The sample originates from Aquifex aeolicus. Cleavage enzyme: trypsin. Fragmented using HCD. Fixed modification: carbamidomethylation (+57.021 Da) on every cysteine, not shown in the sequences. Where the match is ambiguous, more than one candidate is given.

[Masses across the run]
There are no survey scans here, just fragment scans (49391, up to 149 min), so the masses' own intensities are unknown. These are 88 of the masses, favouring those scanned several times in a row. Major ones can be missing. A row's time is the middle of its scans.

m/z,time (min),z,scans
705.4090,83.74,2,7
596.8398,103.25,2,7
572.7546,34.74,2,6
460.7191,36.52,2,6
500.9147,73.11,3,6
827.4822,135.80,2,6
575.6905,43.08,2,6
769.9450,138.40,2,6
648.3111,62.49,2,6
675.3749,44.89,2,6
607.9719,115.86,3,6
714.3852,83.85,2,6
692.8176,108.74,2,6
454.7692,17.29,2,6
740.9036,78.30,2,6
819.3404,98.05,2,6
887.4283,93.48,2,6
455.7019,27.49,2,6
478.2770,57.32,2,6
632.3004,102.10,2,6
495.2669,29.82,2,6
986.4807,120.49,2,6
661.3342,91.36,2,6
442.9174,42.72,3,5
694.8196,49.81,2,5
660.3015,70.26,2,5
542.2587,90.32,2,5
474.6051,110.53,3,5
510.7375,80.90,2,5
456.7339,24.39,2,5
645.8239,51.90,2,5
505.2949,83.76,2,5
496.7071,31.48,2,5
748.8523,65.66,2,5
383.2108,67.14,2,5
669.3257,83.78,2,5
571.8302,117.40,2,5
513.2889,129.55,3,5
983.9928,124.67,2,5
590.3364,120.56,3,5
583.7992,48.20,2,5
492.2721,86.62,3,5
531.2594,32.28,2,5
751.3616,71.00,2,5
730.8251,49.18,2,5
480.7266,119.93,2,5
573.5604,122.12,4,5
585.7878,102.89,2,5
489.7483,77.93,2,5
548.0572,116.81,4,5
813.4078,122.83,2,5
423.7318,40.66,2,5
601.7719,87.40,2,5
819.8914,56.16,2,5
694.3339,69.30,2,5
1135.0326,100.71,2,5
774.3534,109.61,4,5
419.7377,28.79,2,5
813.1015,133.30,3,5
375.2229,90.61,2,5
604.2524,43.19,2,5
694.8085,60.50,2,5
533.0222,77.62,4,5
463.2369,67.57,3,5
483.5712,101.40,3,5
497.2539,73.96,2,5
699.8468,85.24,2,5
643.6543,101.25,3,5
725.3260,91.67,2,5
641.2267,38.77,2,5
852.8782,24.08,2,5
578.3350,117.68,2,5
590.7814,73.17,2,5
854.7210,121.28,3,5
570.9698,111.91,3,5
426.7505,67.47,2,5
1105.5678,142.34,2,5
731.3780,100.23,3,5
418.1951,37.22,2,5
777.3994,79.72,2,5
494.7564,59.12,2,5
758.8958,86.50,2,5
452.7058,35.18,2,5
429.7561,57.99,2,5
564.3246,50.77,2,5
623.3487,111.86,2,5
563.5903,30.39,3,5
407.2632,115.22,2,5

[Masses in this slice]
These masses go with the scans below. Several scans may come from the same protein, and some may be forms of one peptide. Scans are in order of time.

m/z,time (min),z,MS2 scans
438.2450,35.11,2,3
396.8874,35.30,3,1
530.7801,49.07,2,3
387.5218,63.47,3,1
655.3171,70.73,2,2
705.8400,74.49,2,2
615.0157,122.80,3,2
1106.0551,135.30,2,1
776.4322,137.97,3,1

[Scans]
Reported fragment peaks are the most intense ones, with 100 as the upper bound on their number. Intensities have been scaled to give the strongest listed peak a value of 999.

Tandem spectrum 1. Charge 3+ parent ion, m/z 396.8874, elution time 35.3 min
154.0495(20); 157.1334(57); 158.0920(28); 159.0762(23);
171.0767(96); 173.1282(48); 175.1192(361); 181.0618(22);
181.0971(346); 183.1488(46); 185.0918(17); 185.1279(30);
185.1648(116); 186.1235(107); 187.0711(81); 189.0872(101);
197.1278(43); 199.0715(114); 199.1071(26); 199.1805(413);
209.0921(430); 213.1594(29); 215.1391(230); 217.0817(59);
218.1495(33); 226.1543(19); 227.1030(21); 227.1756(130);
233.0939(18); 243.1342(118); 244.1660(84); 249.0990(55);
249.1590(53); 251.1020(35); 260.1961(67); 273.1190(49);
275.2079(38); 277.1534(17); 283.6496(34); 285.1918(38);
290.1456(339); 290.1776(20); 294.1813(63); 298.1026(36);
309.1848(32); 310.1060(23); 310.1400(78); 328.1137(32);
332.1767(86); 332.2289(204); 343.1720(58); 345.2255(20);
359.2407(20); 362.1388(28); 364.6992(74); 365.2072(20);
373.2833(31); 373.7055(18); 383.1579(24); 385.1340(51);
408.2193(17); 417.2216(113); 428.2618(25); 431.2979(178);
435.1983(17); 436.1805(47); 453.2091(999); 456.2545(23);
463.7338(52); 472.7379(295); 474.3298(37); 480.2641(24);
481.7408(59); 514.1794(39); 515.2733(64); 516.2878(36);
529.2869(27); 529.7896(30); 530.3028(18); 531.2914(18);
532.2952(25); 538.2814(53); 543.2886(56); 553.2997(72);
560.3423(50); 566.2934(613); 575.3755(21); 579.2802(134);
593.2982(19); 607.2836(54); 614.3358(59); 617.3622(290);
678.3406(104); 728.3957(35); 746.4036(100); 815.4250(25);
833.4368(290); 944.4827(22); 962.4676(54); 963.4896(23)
Candidate: LLESEGEVGKK
Confidence: 0.99
Peak assignments: 199.1805 -> a2+ | 472.7379 -> y9-H2O++ | 617.3622 -> y6+ | 833.4368 -> y8+ | 332.2289 -> y3+ | 431.2979 -> y4+ | 227.1756 -> b2+ | 417.2216 -> y8++ | 746.4036 -> y7+ | 364.6992 -> y7-H2O++ | 481.7408 -> y9++ | 538.2814 -> y10++ | 560.3423 -> y5+ | 275.2079 -> y2+ | 285.1918 -> VGK internal | 728.3957 -> y7-H2O+ | 309.1848 -> y6++ | 815.4250 -> y8-H2O+ | 373.7055 -> y7++ | 408.2193 -> y8-H2O++

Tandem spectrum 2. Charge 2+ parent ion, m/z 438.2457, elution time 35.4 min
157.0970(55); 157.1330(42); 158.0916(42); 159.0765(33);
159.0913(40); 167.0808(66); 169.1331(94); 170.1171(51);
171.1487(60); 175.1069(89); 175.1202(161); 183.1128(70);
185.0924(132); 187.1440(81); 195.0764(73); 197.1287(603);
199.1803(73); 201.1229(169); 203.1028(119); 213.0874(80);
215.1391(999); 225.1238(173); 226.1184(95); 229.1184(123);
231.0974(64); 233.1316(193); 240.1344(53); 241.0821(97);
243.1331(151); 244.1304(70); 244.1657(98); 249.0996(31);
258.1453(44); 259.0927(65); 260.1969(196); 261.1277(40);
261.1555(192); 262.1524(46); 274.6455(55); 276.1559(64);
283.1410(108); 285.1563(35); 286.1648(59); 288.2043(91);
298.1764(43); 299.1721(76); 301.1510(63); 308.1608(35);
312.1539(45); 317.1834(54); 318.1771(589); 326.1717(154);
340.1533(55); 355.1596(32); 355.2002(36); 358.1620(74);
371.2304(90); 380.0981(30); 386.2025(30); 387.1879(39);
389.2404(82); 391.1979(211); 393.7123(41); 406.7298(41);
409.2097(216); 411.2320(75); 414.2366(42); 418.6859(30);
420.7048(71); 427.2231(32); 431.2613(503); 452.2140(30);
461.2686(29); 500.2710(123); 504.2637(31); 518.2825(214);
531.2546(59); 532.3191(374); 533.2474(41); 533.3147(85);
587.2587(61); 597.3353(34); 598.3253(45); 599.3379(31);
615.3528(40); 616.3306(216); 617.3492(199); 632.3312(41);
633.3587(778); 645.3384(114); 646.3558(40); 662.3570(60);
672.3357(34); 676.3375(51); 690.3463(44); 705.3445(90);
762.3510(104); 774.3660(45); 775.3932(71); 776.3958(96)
Candidate: EITTLGNK
Confidence: 0.98
Peak assignments: 215.1391 -> a2+ | 633.3587 -> y6+ | 318.1771 -> y3+ | 431.2613 -> y4+ | 532.3191 -> y5+ | 616.3306 -> y6-NH3+ | 261.1555 -> y2+ | 225.1238 -> b2-H2O+ | 326.1717 -> b3-H2O+ | 243.1331 -> b2+ | 185.0924 -> TT-H2O internal | 203.1028 -> TT internal | 175.1069 -> TT-CO internal | 244.1304 -> y2-NH3+ | 301.1510 -> y3-NH3+ | 317.1834 -> y6++ | 258.1453 -> y5-NH3++ | 414.2366 -> y4-NH3+ | 615.3528 -> y6-H2O+ | 285.1563 -> LGN internal | 597.3353 -> b6-H2O+ | 427.2231 -> b4-H2O+ | 386.2025 -> TLGN internal

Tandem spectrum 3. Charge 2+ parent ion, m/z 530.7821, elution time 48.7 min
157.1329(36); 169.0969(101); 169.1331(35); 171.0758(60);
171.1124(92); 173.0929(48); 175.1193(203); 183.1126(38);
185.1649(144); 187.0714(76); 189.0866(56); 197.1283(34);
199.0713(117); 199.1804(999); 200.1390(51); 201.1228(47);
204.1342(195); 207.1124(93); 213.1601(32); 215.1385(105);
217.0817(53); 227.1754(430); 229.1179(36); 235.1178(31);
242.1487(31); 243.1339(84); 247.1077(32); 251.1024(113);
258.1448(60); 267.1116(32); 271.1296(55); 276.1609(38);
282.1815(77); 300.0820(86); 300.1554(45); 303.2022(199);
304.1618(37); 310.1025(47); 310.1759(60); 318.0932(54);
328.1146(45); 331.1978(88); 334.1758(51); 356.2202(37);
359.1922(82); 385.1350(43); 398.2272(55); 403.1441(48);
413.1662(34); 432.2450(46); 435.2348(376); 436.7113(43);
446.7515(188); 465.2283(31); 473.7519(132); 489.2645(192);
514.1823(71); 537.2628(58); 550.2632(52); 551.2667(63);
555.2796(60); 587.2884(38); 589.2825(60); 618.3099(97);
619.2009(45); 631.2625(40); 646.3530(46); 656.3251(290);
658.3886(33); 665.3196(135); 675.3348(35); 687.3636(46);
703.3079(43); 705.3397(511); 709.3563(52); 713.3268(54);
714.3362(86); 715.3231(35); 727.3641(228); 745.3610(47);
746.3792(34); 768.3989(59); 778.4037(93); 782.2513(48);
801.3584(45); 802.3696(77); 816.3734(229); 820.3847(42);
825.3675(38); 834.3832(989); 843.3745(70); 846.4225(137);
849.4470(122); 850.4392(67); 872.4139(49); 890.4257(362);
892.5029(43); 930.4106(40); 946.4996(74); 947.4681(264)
Compared with scan 1, this peptide measures about 128.09 Da lighter. The peaks in common include that scan's b2+. Moved by the same mass: scan 1's y3+ to 204.1342 (y2+ here), y4+ to 303.2022 (y3+ here), y5+ to 432.2450 (y4+ here), y6+ to 489.2645 (y5+ here), y7+ to 618.3099 (y6+ here).
Candidate: LLESEGEVGK
Confidence: 0.99
Peak assignments: 199.1804 -> a2+ | 834.3832 -> y8+ | 705.3397 -> y7+ | 227.1754 -> b2+ | 947.4681 -> y9+ | 816.3734 -> y8-H2O+ | 303.2022 -> y3+ | 204.1342 -> y2+ | 489.2645 -> y5+ | 618.3099 -> y6+ | 403.1441 -> ESEG internal | 432.2450 -> y4+ | 356.2202 -> b3+ | 465.2283 -> y9-H2O++

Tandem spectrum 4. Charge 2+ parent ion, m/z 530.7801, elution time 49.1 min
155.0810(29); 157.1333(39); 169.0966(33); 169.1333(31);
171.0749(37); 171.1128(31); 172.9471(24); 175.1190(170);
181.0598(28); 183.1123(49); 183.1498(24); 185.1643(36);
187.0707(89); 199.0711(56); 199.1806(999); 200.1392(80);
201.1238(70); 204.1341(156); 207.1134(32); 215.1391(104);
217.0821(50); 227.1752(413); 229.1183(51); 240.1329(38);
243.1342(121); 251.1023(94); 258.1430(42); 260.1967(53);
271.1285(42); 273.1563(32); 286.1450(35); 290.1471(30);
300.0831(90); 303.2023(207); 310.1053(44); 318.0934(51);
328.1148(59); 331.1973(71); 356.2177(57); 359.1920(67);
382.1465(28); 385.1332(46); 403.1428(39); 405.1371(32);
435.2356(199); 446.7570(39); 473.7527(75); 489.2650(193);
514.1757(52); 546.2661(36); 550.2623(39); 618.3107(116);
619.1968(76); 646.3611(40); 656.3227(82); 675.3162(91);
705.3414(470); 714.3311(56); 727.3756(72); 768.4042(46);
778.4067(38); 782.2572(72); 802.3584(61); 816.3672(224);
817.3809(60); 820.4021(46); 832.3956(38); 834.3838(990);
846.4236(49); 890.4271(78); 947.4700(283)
Same precursor as scan 3 and at about the same time. Shared peaks include scan 3's b3+, y2+, y3+, y5+, y6+, y7+, y8+ and y9+.
Candidate: LLESEGEVGK
Confidence: 0.99
Peak assignments: 199.1806 -> a2+ | 834.3838 -> y8+ | 705.3414 -> y7+ | 227.1752 -> b2+ | 947.4700 -> y9+ | 816.3672 -> y8-H2O+ | 303.2023 -> y3+ | 489.2650 -> y5+ | 204.1341 -> y2+ | 243.1342 -> LE internal | 618.3107 -> y6+ | 215.1391 -> LE-CO internal | 187.0707 -> EG internal | 201.1238 -> EV-CO internal | 356.2177 -> b3+ | 199.0711 -> ES-H2O internal | 229.1183 -> EV internal | 217.0821 -> ES internal | 403.1428 -> ESEG internal

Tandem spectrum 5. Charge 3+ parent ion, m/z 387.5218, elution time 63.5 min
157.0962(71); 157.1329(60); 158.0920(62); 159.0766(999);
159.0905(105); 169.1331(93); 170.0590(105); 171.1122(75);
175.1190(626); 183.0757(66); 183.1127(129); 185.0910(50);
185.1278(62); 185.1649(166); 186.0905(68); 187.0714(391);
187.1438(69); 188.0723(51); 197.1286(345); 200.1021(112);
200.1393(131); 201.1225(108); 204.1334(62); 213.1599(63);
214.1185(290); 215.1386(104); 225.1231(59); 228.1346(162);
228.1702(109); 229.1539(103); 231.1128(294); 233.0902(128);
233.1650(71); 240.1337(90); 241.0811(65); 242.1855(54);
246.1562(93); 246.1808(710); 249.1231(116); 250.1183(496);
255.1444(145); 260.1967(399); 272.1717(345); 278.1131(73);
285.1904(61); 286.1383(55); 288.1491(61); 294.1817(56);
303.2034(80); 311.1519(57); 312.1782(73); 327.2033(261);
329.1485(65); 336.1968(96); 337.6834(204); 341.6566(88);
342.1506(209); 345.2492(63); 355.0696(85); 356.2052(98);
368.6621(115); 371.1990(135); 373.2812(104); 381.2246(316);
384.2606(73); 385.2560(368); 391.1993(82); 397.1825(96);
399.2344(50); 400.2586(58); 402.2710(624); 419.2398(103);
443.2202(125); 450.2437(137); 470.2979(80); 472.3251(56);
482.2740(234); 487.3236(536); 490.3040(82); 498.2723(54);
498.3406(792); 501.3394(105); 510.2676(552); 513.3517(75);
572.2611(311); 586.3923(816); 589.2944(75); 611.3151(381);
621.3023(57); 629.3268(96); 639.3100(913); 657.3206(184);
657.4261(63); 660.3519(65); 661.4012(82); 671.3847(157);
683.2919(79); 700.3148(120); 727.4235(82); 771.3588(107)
Candidate: EFLAQEMHR
Confidence: 0.85
Could also be: something else (0.15)
Peak assignments: 175.1190 -> y1+ | 572.2611 -> y4+ | 342.1506 -> y5-NH3++ | 443.2202 -> y3+ | 700.3148 -> y5+ | 249.1231 -> a2+ | 771.3588 -> y6+ | 341.6566 -> y5-H2O++ | 683.2919 -> y5-NH3+ | 589.2944 -> b5+ | 312.1782 -> y2+ | 158.0920 -> y1-NH3+

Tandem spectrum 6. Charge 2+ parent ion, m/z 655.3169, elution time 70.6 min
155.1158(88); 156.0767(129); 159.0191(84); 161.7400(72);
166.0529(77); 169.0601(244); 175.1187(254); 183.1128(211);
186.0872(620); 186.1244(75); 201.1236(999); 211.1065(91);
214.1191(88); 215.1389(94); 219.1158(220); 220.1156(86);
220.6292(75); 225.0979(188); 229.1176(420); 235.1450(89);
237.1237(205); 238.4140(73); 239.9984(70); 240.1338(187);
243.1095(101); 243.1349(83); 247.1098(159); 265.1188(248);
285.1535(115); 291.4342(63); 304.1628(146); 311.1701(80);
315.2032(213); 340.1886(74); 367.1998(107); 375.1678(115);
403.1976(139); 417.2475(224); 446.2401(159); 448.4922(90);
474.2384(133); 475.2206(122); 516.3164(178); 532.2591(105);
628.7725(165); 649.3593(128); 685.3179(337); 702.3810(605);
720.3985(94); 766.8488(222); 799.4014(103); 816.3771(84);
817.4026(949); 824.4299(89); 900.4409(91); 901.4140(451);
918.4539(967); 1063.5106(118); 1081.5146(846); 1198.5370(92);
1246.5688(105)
Candidate: EVYTDGEVIER
Confidence: 0.99
Peak assignments: 201.1236 -> a2+ | 918.4539 -> y8+ | 817.4026 -> y7+ | 1081.5146 -> y9+ | 702.3810 -> y6+ | 901.4140 -> y8-NH3+ | 229.1176 -> b2+ | 175.1187 -> y1+ | 265.1188 -> YT internal | 417.2475 -> y3+ | 237.1237 -> YT-CO internal | 516.3164 -> y4+ | 247.1098 -> YT-H2O internal | 304.1628 -> y2+ | 475.2206 -> b4-H2O+ | 1063.5106 -> y9-H2O+ | 532.2591 -> y9-H2O++ | 799.4014 -> y7-H2O+ | 215.1389 -> IE-CO internal | 900.4409 -> y8-H2O+ | 211.1065 -> b2-H2O+ | 243.1349 -> IE internal

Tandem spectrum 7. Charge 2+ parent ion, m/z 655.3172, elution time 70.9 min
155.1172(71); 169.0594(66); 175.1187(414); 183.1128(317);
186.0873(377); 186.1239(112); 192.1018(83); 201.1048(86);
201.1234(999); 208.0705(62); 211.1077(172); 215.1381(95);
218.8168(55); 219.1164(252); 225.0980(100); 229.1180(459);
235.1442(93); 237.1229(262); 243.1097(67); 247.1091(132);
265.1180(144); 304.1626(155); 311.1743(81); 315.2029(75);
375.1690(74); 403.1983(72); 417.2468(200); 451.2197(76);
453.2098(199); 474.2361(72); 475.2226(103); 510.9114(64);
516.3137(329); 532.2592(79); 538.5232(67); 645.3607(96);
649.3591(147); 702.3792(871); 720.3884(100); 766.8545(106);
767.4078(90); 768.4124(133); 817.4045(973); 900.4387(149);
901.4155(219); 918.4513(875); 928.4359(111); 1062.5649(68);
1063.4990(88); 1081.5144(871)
Same precursor as scan 6 and at about the same time. The peaks in common include scan 6's y1+, y2+, y3+, y4+, y6+, y7+, y8+ and y9+.
Candidate: EVYTDGEVIER
Confidence: 0.99
Peak assignments: 201.1234 -> a2+ | 817.4045 -> y7+ | 918.4513 -> y8+ | 702.3792 -> y6+ | 1081.5144 -> y9+ | 229.1180 -> b2+ | 175.1187 -> y1+ | 516.3137 -> y4+ | 237.1229 -> YT-CO internal | 417.2468 -> y3+ | 211.1077 -> b2-H2O+ | 304.1626 -> y2+ | 900.4387 -> y8-H2O+ | 265.1180 -> YT internal | 247.1091 -> YT-H2O internal | 475.2226 -> b4-H2O+ | 645.3607 -> y5+ | 1063.4990 -> y9-H2O+ | 532.2592 -> y9-H2O++ | 451.2197 -> y8-NH3++

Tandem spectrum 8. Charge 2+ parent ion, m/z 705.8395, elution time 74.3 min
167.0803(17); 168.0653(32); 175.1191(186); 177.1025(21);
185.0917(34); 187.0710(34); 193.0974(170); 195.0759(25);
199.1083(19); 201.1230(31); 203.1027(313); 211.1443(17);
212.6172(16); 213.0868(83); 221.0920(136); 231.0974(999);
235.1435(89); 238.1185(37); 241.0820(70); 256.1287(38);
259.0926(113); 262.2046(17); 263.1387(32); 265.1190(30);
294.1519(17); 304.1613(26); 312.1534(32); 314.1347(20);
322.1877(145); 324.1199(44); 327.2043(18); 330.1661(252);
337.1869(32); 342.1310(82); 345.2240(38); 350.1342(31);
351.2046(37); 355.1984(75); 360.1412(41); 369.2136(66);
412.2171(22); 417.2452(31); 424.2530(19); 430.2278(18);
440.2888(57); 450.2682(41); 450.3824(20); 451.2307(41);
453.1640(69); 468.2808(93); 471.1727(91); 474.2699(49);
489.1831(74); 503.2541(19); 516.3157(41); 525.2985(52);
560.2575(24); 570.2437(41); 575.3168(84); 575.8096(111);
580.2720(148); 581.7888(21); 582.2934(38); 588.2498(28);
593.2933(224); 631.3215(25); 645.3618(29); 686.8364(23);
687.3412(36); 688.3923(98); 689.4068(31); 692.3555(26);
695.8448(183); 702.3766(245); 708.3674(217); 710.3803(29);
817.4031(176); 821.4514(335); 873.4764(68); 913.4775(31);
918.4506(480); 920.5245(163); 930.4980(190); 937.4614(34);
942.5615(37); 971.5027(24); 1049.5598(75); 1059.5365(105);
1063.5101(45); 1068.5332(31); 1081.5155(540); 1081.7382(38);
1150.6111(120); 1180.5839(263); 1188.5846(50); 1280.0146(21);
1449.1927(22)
Compared with scan 7, this peptide measures about 101.04 Da heavier. Recurring here: scan 7's y2+, y3+, y4+, y5+, y6+, y7+, y8+ and y9+. Shifted by that mass: scan 7's b2+ to 330.1661 (b3+ here).
Candidate: TEVYTDGEVIER
Confidence: 0.99
Peak assignments: 231.0974 -> b2+ | 1081.5155 -> y9+ | 918.4506 -> y8+ | 203.1027 -> a2+ | 1180.5839 -> y10+ | 330.1661 -> b3+ | 702.3766 -> y6+ | 175.1191 -> y1+ | 817.4031 -> y7+ | 235.1435 -> VY-CO internal | 213.0868 -> b2-H2O+ | 1063.5101 -> y9-H2O+ | 516.3157 -> y4+ | 187.0710 -> GE internal | 312.1534 -> b3-H2O+ | 263.1387 -> VY internal | 417.2452 -> y3+ | 265.1190 -> YT internal | 645.3618 -> y5+ | 304.1613 -> y2+ | 581.7888 -> y10-H2O++
Apparently also in the isolation window: EETEVLKEEFR [z=2] - 259.0926 -> b2+ | 322.1877 -> y2+ | 360.1412 -> b3+ | 451.2307 -> y3+ | 489.1831 -> b4+ | 580.2720 -> y4+ | 588.2498 -> b5+ | 708.3674 -> y5+ | 821.4514 -> y6+ | 920.5245 -> y7+ | 1049.5598 -> y8+ | 1150.6111 -> y9+

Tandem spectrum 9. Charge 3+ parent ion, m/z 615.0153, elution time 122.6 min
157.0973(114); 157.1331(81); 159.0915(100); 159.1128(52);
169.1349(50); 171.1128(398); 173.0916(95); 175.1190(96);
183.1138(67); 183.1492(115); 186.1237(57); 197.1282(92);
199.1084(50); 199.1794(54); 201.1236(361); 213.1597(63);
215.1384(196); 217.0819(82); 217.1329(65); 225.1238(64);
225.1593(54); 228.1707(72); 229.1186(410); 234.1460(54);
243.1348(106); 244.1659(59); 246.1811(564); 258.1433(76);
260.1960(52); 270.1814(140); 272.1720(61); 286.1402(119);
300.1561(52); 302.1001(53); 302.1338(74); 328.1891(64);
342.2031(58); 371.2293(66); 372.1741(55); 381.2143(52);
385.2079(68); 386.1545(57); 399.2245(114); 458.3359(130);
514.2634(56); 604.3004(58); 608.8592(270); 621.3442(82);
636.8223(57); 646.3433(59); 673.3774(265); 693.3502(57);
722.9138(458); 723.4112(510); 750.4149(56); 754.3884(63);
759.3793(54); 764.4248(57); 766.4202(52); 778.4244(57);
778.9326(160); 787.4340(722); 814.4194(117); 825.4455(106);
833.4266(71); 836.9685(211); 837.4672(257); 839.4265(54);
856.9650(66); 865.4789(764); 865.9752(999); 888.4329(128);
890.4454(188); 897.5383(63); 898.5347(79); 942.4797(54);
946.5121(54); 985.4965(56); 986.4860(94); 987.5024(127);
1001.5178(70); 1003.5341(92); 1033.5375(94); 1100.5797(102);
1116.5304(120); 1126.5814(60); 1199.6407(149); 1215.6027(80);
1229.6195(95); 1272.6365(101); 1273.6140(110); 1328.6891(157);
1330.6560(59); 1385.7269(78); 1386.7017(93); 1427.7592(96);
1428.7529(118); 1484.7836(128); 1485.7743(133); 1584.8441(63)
Candidate: LGVEVEYRPINDLVVK
Confidence: 0.99
Peak assignments: 865.9752 -> y15++ iso1 | 865.4789 -> y15++ | 787.4340 -> y13++ | 246.1811 -> y2+ | 723.4112 -> y12++ iso1 | 722.9138 -> y12++ | 171.1128 -> b2+ | 608.8592 -> y10++ | 673.3774 -> y11++ | 837.4672 -> y14++ iso1 | 836.9685 -> y14++ | 270.1814 -> b3+ | 458.3359 -> y4+ | 286.1402 -> GVE internal | 399.2245 -> b4+ | 228.1707 -> y2-H2O+ | 385.2079 -> GVEV internal | 856.9650 -> y15-NH3++ | 371.2293 -> a4+ | 328.1891 -> VEV internal | 897.5383 -> y8+ | 693.3502 -> b12++ | 778.4244 -> y13-H2O++ | 381.2143 -> b4-H2O+

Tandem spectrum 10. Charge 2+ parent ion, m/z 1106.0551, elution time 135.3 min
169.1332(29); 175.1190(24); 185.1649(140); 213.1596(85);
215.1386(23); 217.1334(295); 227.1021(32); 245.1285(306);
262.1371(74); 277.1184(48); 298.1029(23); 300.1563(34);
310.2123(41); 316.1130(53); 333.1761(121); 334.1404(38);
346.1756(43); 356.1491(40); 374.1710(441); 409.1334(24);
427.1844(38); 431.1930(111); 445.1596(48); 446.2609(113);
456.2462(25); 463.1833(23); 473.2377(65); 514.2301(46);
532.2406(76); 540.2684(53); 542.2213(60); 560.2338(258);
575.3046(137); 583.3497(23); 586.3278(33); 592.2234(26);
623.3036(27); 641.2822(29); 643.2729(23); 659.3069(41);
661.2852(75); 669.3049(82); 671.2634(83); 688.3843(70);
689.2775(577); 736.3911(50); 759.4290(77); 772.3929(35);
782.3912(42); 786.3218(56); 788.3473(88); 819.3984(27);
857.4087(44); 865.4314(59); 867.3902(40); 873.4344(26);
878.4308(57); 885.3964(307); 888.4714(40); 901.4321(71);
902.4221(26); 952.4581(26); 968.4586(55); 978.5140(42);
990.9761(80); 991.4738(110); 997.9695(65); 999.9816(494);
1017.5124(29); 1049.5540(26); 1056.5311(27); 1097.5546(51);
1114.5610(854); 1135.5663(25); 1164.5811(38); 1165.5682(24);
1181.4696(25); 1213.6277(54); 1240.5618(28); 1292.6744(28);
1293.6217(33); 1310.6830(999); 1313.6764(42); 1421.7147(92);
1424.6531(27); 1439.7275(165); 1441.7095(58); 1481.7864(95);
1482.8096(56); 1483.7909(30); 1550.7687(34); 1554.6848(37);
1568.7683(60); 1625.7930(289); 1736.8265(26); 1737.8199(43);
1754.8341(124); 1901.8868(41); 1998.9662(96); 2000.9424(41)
Candidate: VIPFEGEEPVPEEAIELADK
Confidence: 0.99
Peak assignments: 1310.6830 -> y12+ | 1114.5610 -> y10+ | 689.2775 -> PFEGEE internal | 999.9816 -> y18++ | 374.1710 -> PFE internal | 245.1285 -> PF internal | 217.1334 -> PF-CO internal | 1625.7930 -> y15+ | 560.2338 -> PFEGE internal | 1439.7275 -> y13+ | 185.1649 -> a2+ | 575.3046 -> y5+ | 1754.8341 -> y16+ | 333.1761 -> y3+ | 446.2609 -> y4+ | 431.1930 -> PFEG internal | 991.4738 -> y18-NH3++ | 1998.9662 -> y18+ | 1421.7147 -> y13-H2O+ | 213.1596 -> b2+ | 669.3049 -> PEEAIE internal | 990.9761 -> y18-H2O++ | 759.4290 -> y7+ | 262.1371 -> y2+ | 901.4321 -> b8+ | 688.3843 -> y6+ | 1568.7683 -> y14+ | 1213.6277 -> y11+ | 316.1130 -> EGE internal | 540.2684 -> PEEAI internal | 1097.5546 -> b10+ | 445.1596 -> EGEE internal | 277.1184 -> FE internal | 1737.8199 -> y16-NH3+ | 1901.8868 -> y17+ | 310.2123 -> b3+ | 888.4714 -> y8+ | 334.1404 -> FEG internal | 427.1844 -> PEEA internal | 772.3929 -> b7+ | 300.1563 -> LAD internal | 1550.7687 -> y14-H2O+ | 586.3278 -> b5+ | 227.1021 -> EP internal | 1017.5124 -> y9+ | 1292.6744 -> y12-H2O+ | 623.3036 -> PVPEEA internal | 1056.5311 -> y19++ | 1736.8265 -> y16-H2O+ | 873.4344 -> a8+ | 298.1029 -> EGE-H2O internal | 463.1833 -> FEGE internal

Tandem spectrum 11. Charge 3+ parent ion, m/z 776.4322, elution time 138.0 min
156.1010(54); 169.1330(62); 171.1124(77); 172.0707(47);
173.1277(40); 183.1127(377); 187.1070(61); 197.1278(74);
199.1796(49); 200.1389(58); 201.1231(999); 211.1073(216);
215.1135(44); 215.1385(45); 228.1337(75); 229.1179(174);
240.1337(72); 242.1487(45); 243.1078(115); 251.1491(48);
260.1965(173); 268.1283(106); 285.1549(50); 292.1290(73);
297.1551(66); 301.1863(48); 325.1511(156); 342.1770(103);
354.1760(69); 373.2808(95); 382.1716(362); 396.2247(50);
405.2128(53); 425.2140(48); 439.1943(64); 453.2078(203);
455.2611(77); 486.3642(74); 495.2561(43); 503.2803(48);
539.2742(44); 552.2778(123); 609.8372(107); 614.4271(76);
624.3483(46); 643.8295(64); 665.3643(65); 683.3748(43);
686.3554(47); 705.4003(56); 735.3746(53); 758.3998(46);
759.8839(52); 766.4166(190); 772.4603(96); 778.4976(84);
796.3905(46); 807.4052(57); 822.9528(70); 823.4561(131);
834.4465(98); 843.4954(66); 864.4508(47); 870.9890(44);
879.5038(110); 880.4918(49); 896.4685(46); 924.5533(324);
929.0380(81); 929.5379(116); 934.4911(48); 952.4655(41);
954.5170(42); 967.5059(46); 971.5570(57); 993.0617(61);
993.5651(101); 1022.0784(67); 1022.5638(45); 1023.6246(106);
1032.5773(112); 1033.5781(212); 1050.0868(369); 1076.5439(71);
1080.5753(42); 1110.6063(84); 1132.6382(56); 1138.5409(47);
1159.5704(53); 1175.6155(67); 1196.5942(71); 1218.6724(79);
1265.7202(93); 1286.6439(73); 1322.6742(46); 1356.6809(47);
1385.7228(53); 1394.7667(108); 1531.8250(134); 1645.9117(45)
Candidate: EVGGGAVLLHENQVFYQLILK
Confidence: 0.99
Peak assignments: 201.1231 -> a2+ | 1050.0868 -> y19++ | 382.1716 -> b5-H2O+ | 924.5533 -> y7+ | 211.1073 -> b2-H2O+ | 453.2078 -> b6-H2O+ | 766.4166 -> y12++ | 229.1179 -> b2+ | 260.1965 -> y2+ | 325.1511 -> b4-H2O+ | 1531.8250 -> y12+ | 823.4561 -> y13++ iso1 | 552.2778 -> b7-H2O+ | 929.5379 -> y15++ iso1 | 243.1078 -> NQ internal | 879.5038 -> y14++ | 1394.7667 -> y11+ | 268.1283 -> b3-H2O+ | 1023.6246 -> y8+ | 342.1770 -> NQV internal | 993.5651 -> y17++ iso1 | 373.2808 -> y3+ | 1265.7202 -> y10+ | 929.0380 -> y15++ | 171.1124 -> AV internal | 614.4271 -> y5+ | 228.1337 -> QV internal | 486.3642 -> y4+ | 1286.6439 -> b13-H2O+ | 292.1290 -> YQ internal | 822.9528 -> y13++ | 665.3643 -> b8-H2O+ | 439.1943 -> FYQ internal | 643.8295 -> b13-H2O++ | 993.0617 -> y17++ | 200.1389 -> QV-CO internal | 1385.7228 -> b14-H2O+ | 1159.5704 -> b12-NH3+ | 405.2128 -> YQL internal | 285.1549 -> GGAV internal | 251.1491 -> LH internal | 172.0707 -> GGG internal | 242.1487 -> QL internal | 215.1135 -> NQ-CO internal | 870.9890 -> y14-NH3++ | 683.3748 -> b8+

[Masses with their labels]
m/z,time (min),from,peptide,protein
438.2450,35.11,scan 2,EITTLGNK,Endoribonuclease YicC-like C-terminal domain-containing protein (O66970)
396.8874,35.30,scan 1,LLESEGEVGKK,Endoribonuclease YicC-like C-terminal domain-containing protein (O66970)
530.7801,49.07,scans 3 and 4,LLESEGEVGK,Endoribonuclease YicC-like C-terminal domain-containing protein (O66970)
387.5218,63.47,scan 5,EFLAQEMHR,Endoribonuclease YicC-like C-terminal domain-containing protein (O66970)
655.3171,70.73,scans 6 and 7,EVYTDGEVIER,lipoate--protein ligase (O67765)
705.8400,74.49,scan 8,TEVYTDGEVIER,lipoate--protein ligase (O67765)
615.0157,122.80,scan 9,LGVEVEYRPINDLVVK,lipoate--protein ligase (O67765)
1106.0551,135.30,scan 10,VIPFEGEEPVPEEAIELADK,lipoate--protein ligase (O67765)
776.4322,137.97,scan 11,EVGGGAVLLHENQVFYQLILK,lipoate--protein ligase (O67765)

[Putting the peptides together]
- Scans 1, 2, 3, 4 and 5: 4 peptides of Endoribonuclease YicC-like C-terminal domain-containing protein (aq_771, O66970). These scans cover residues 65-75 and 77-93 of its 119 residues.
- Scans 6, 7, 8, 9, 10 and 11: 5 peptides of lipoate--protein ligase (aq_1952, O67765). These scans cover residues 67-87, 113-128, 211-230 and 274-285 of its 345 residues.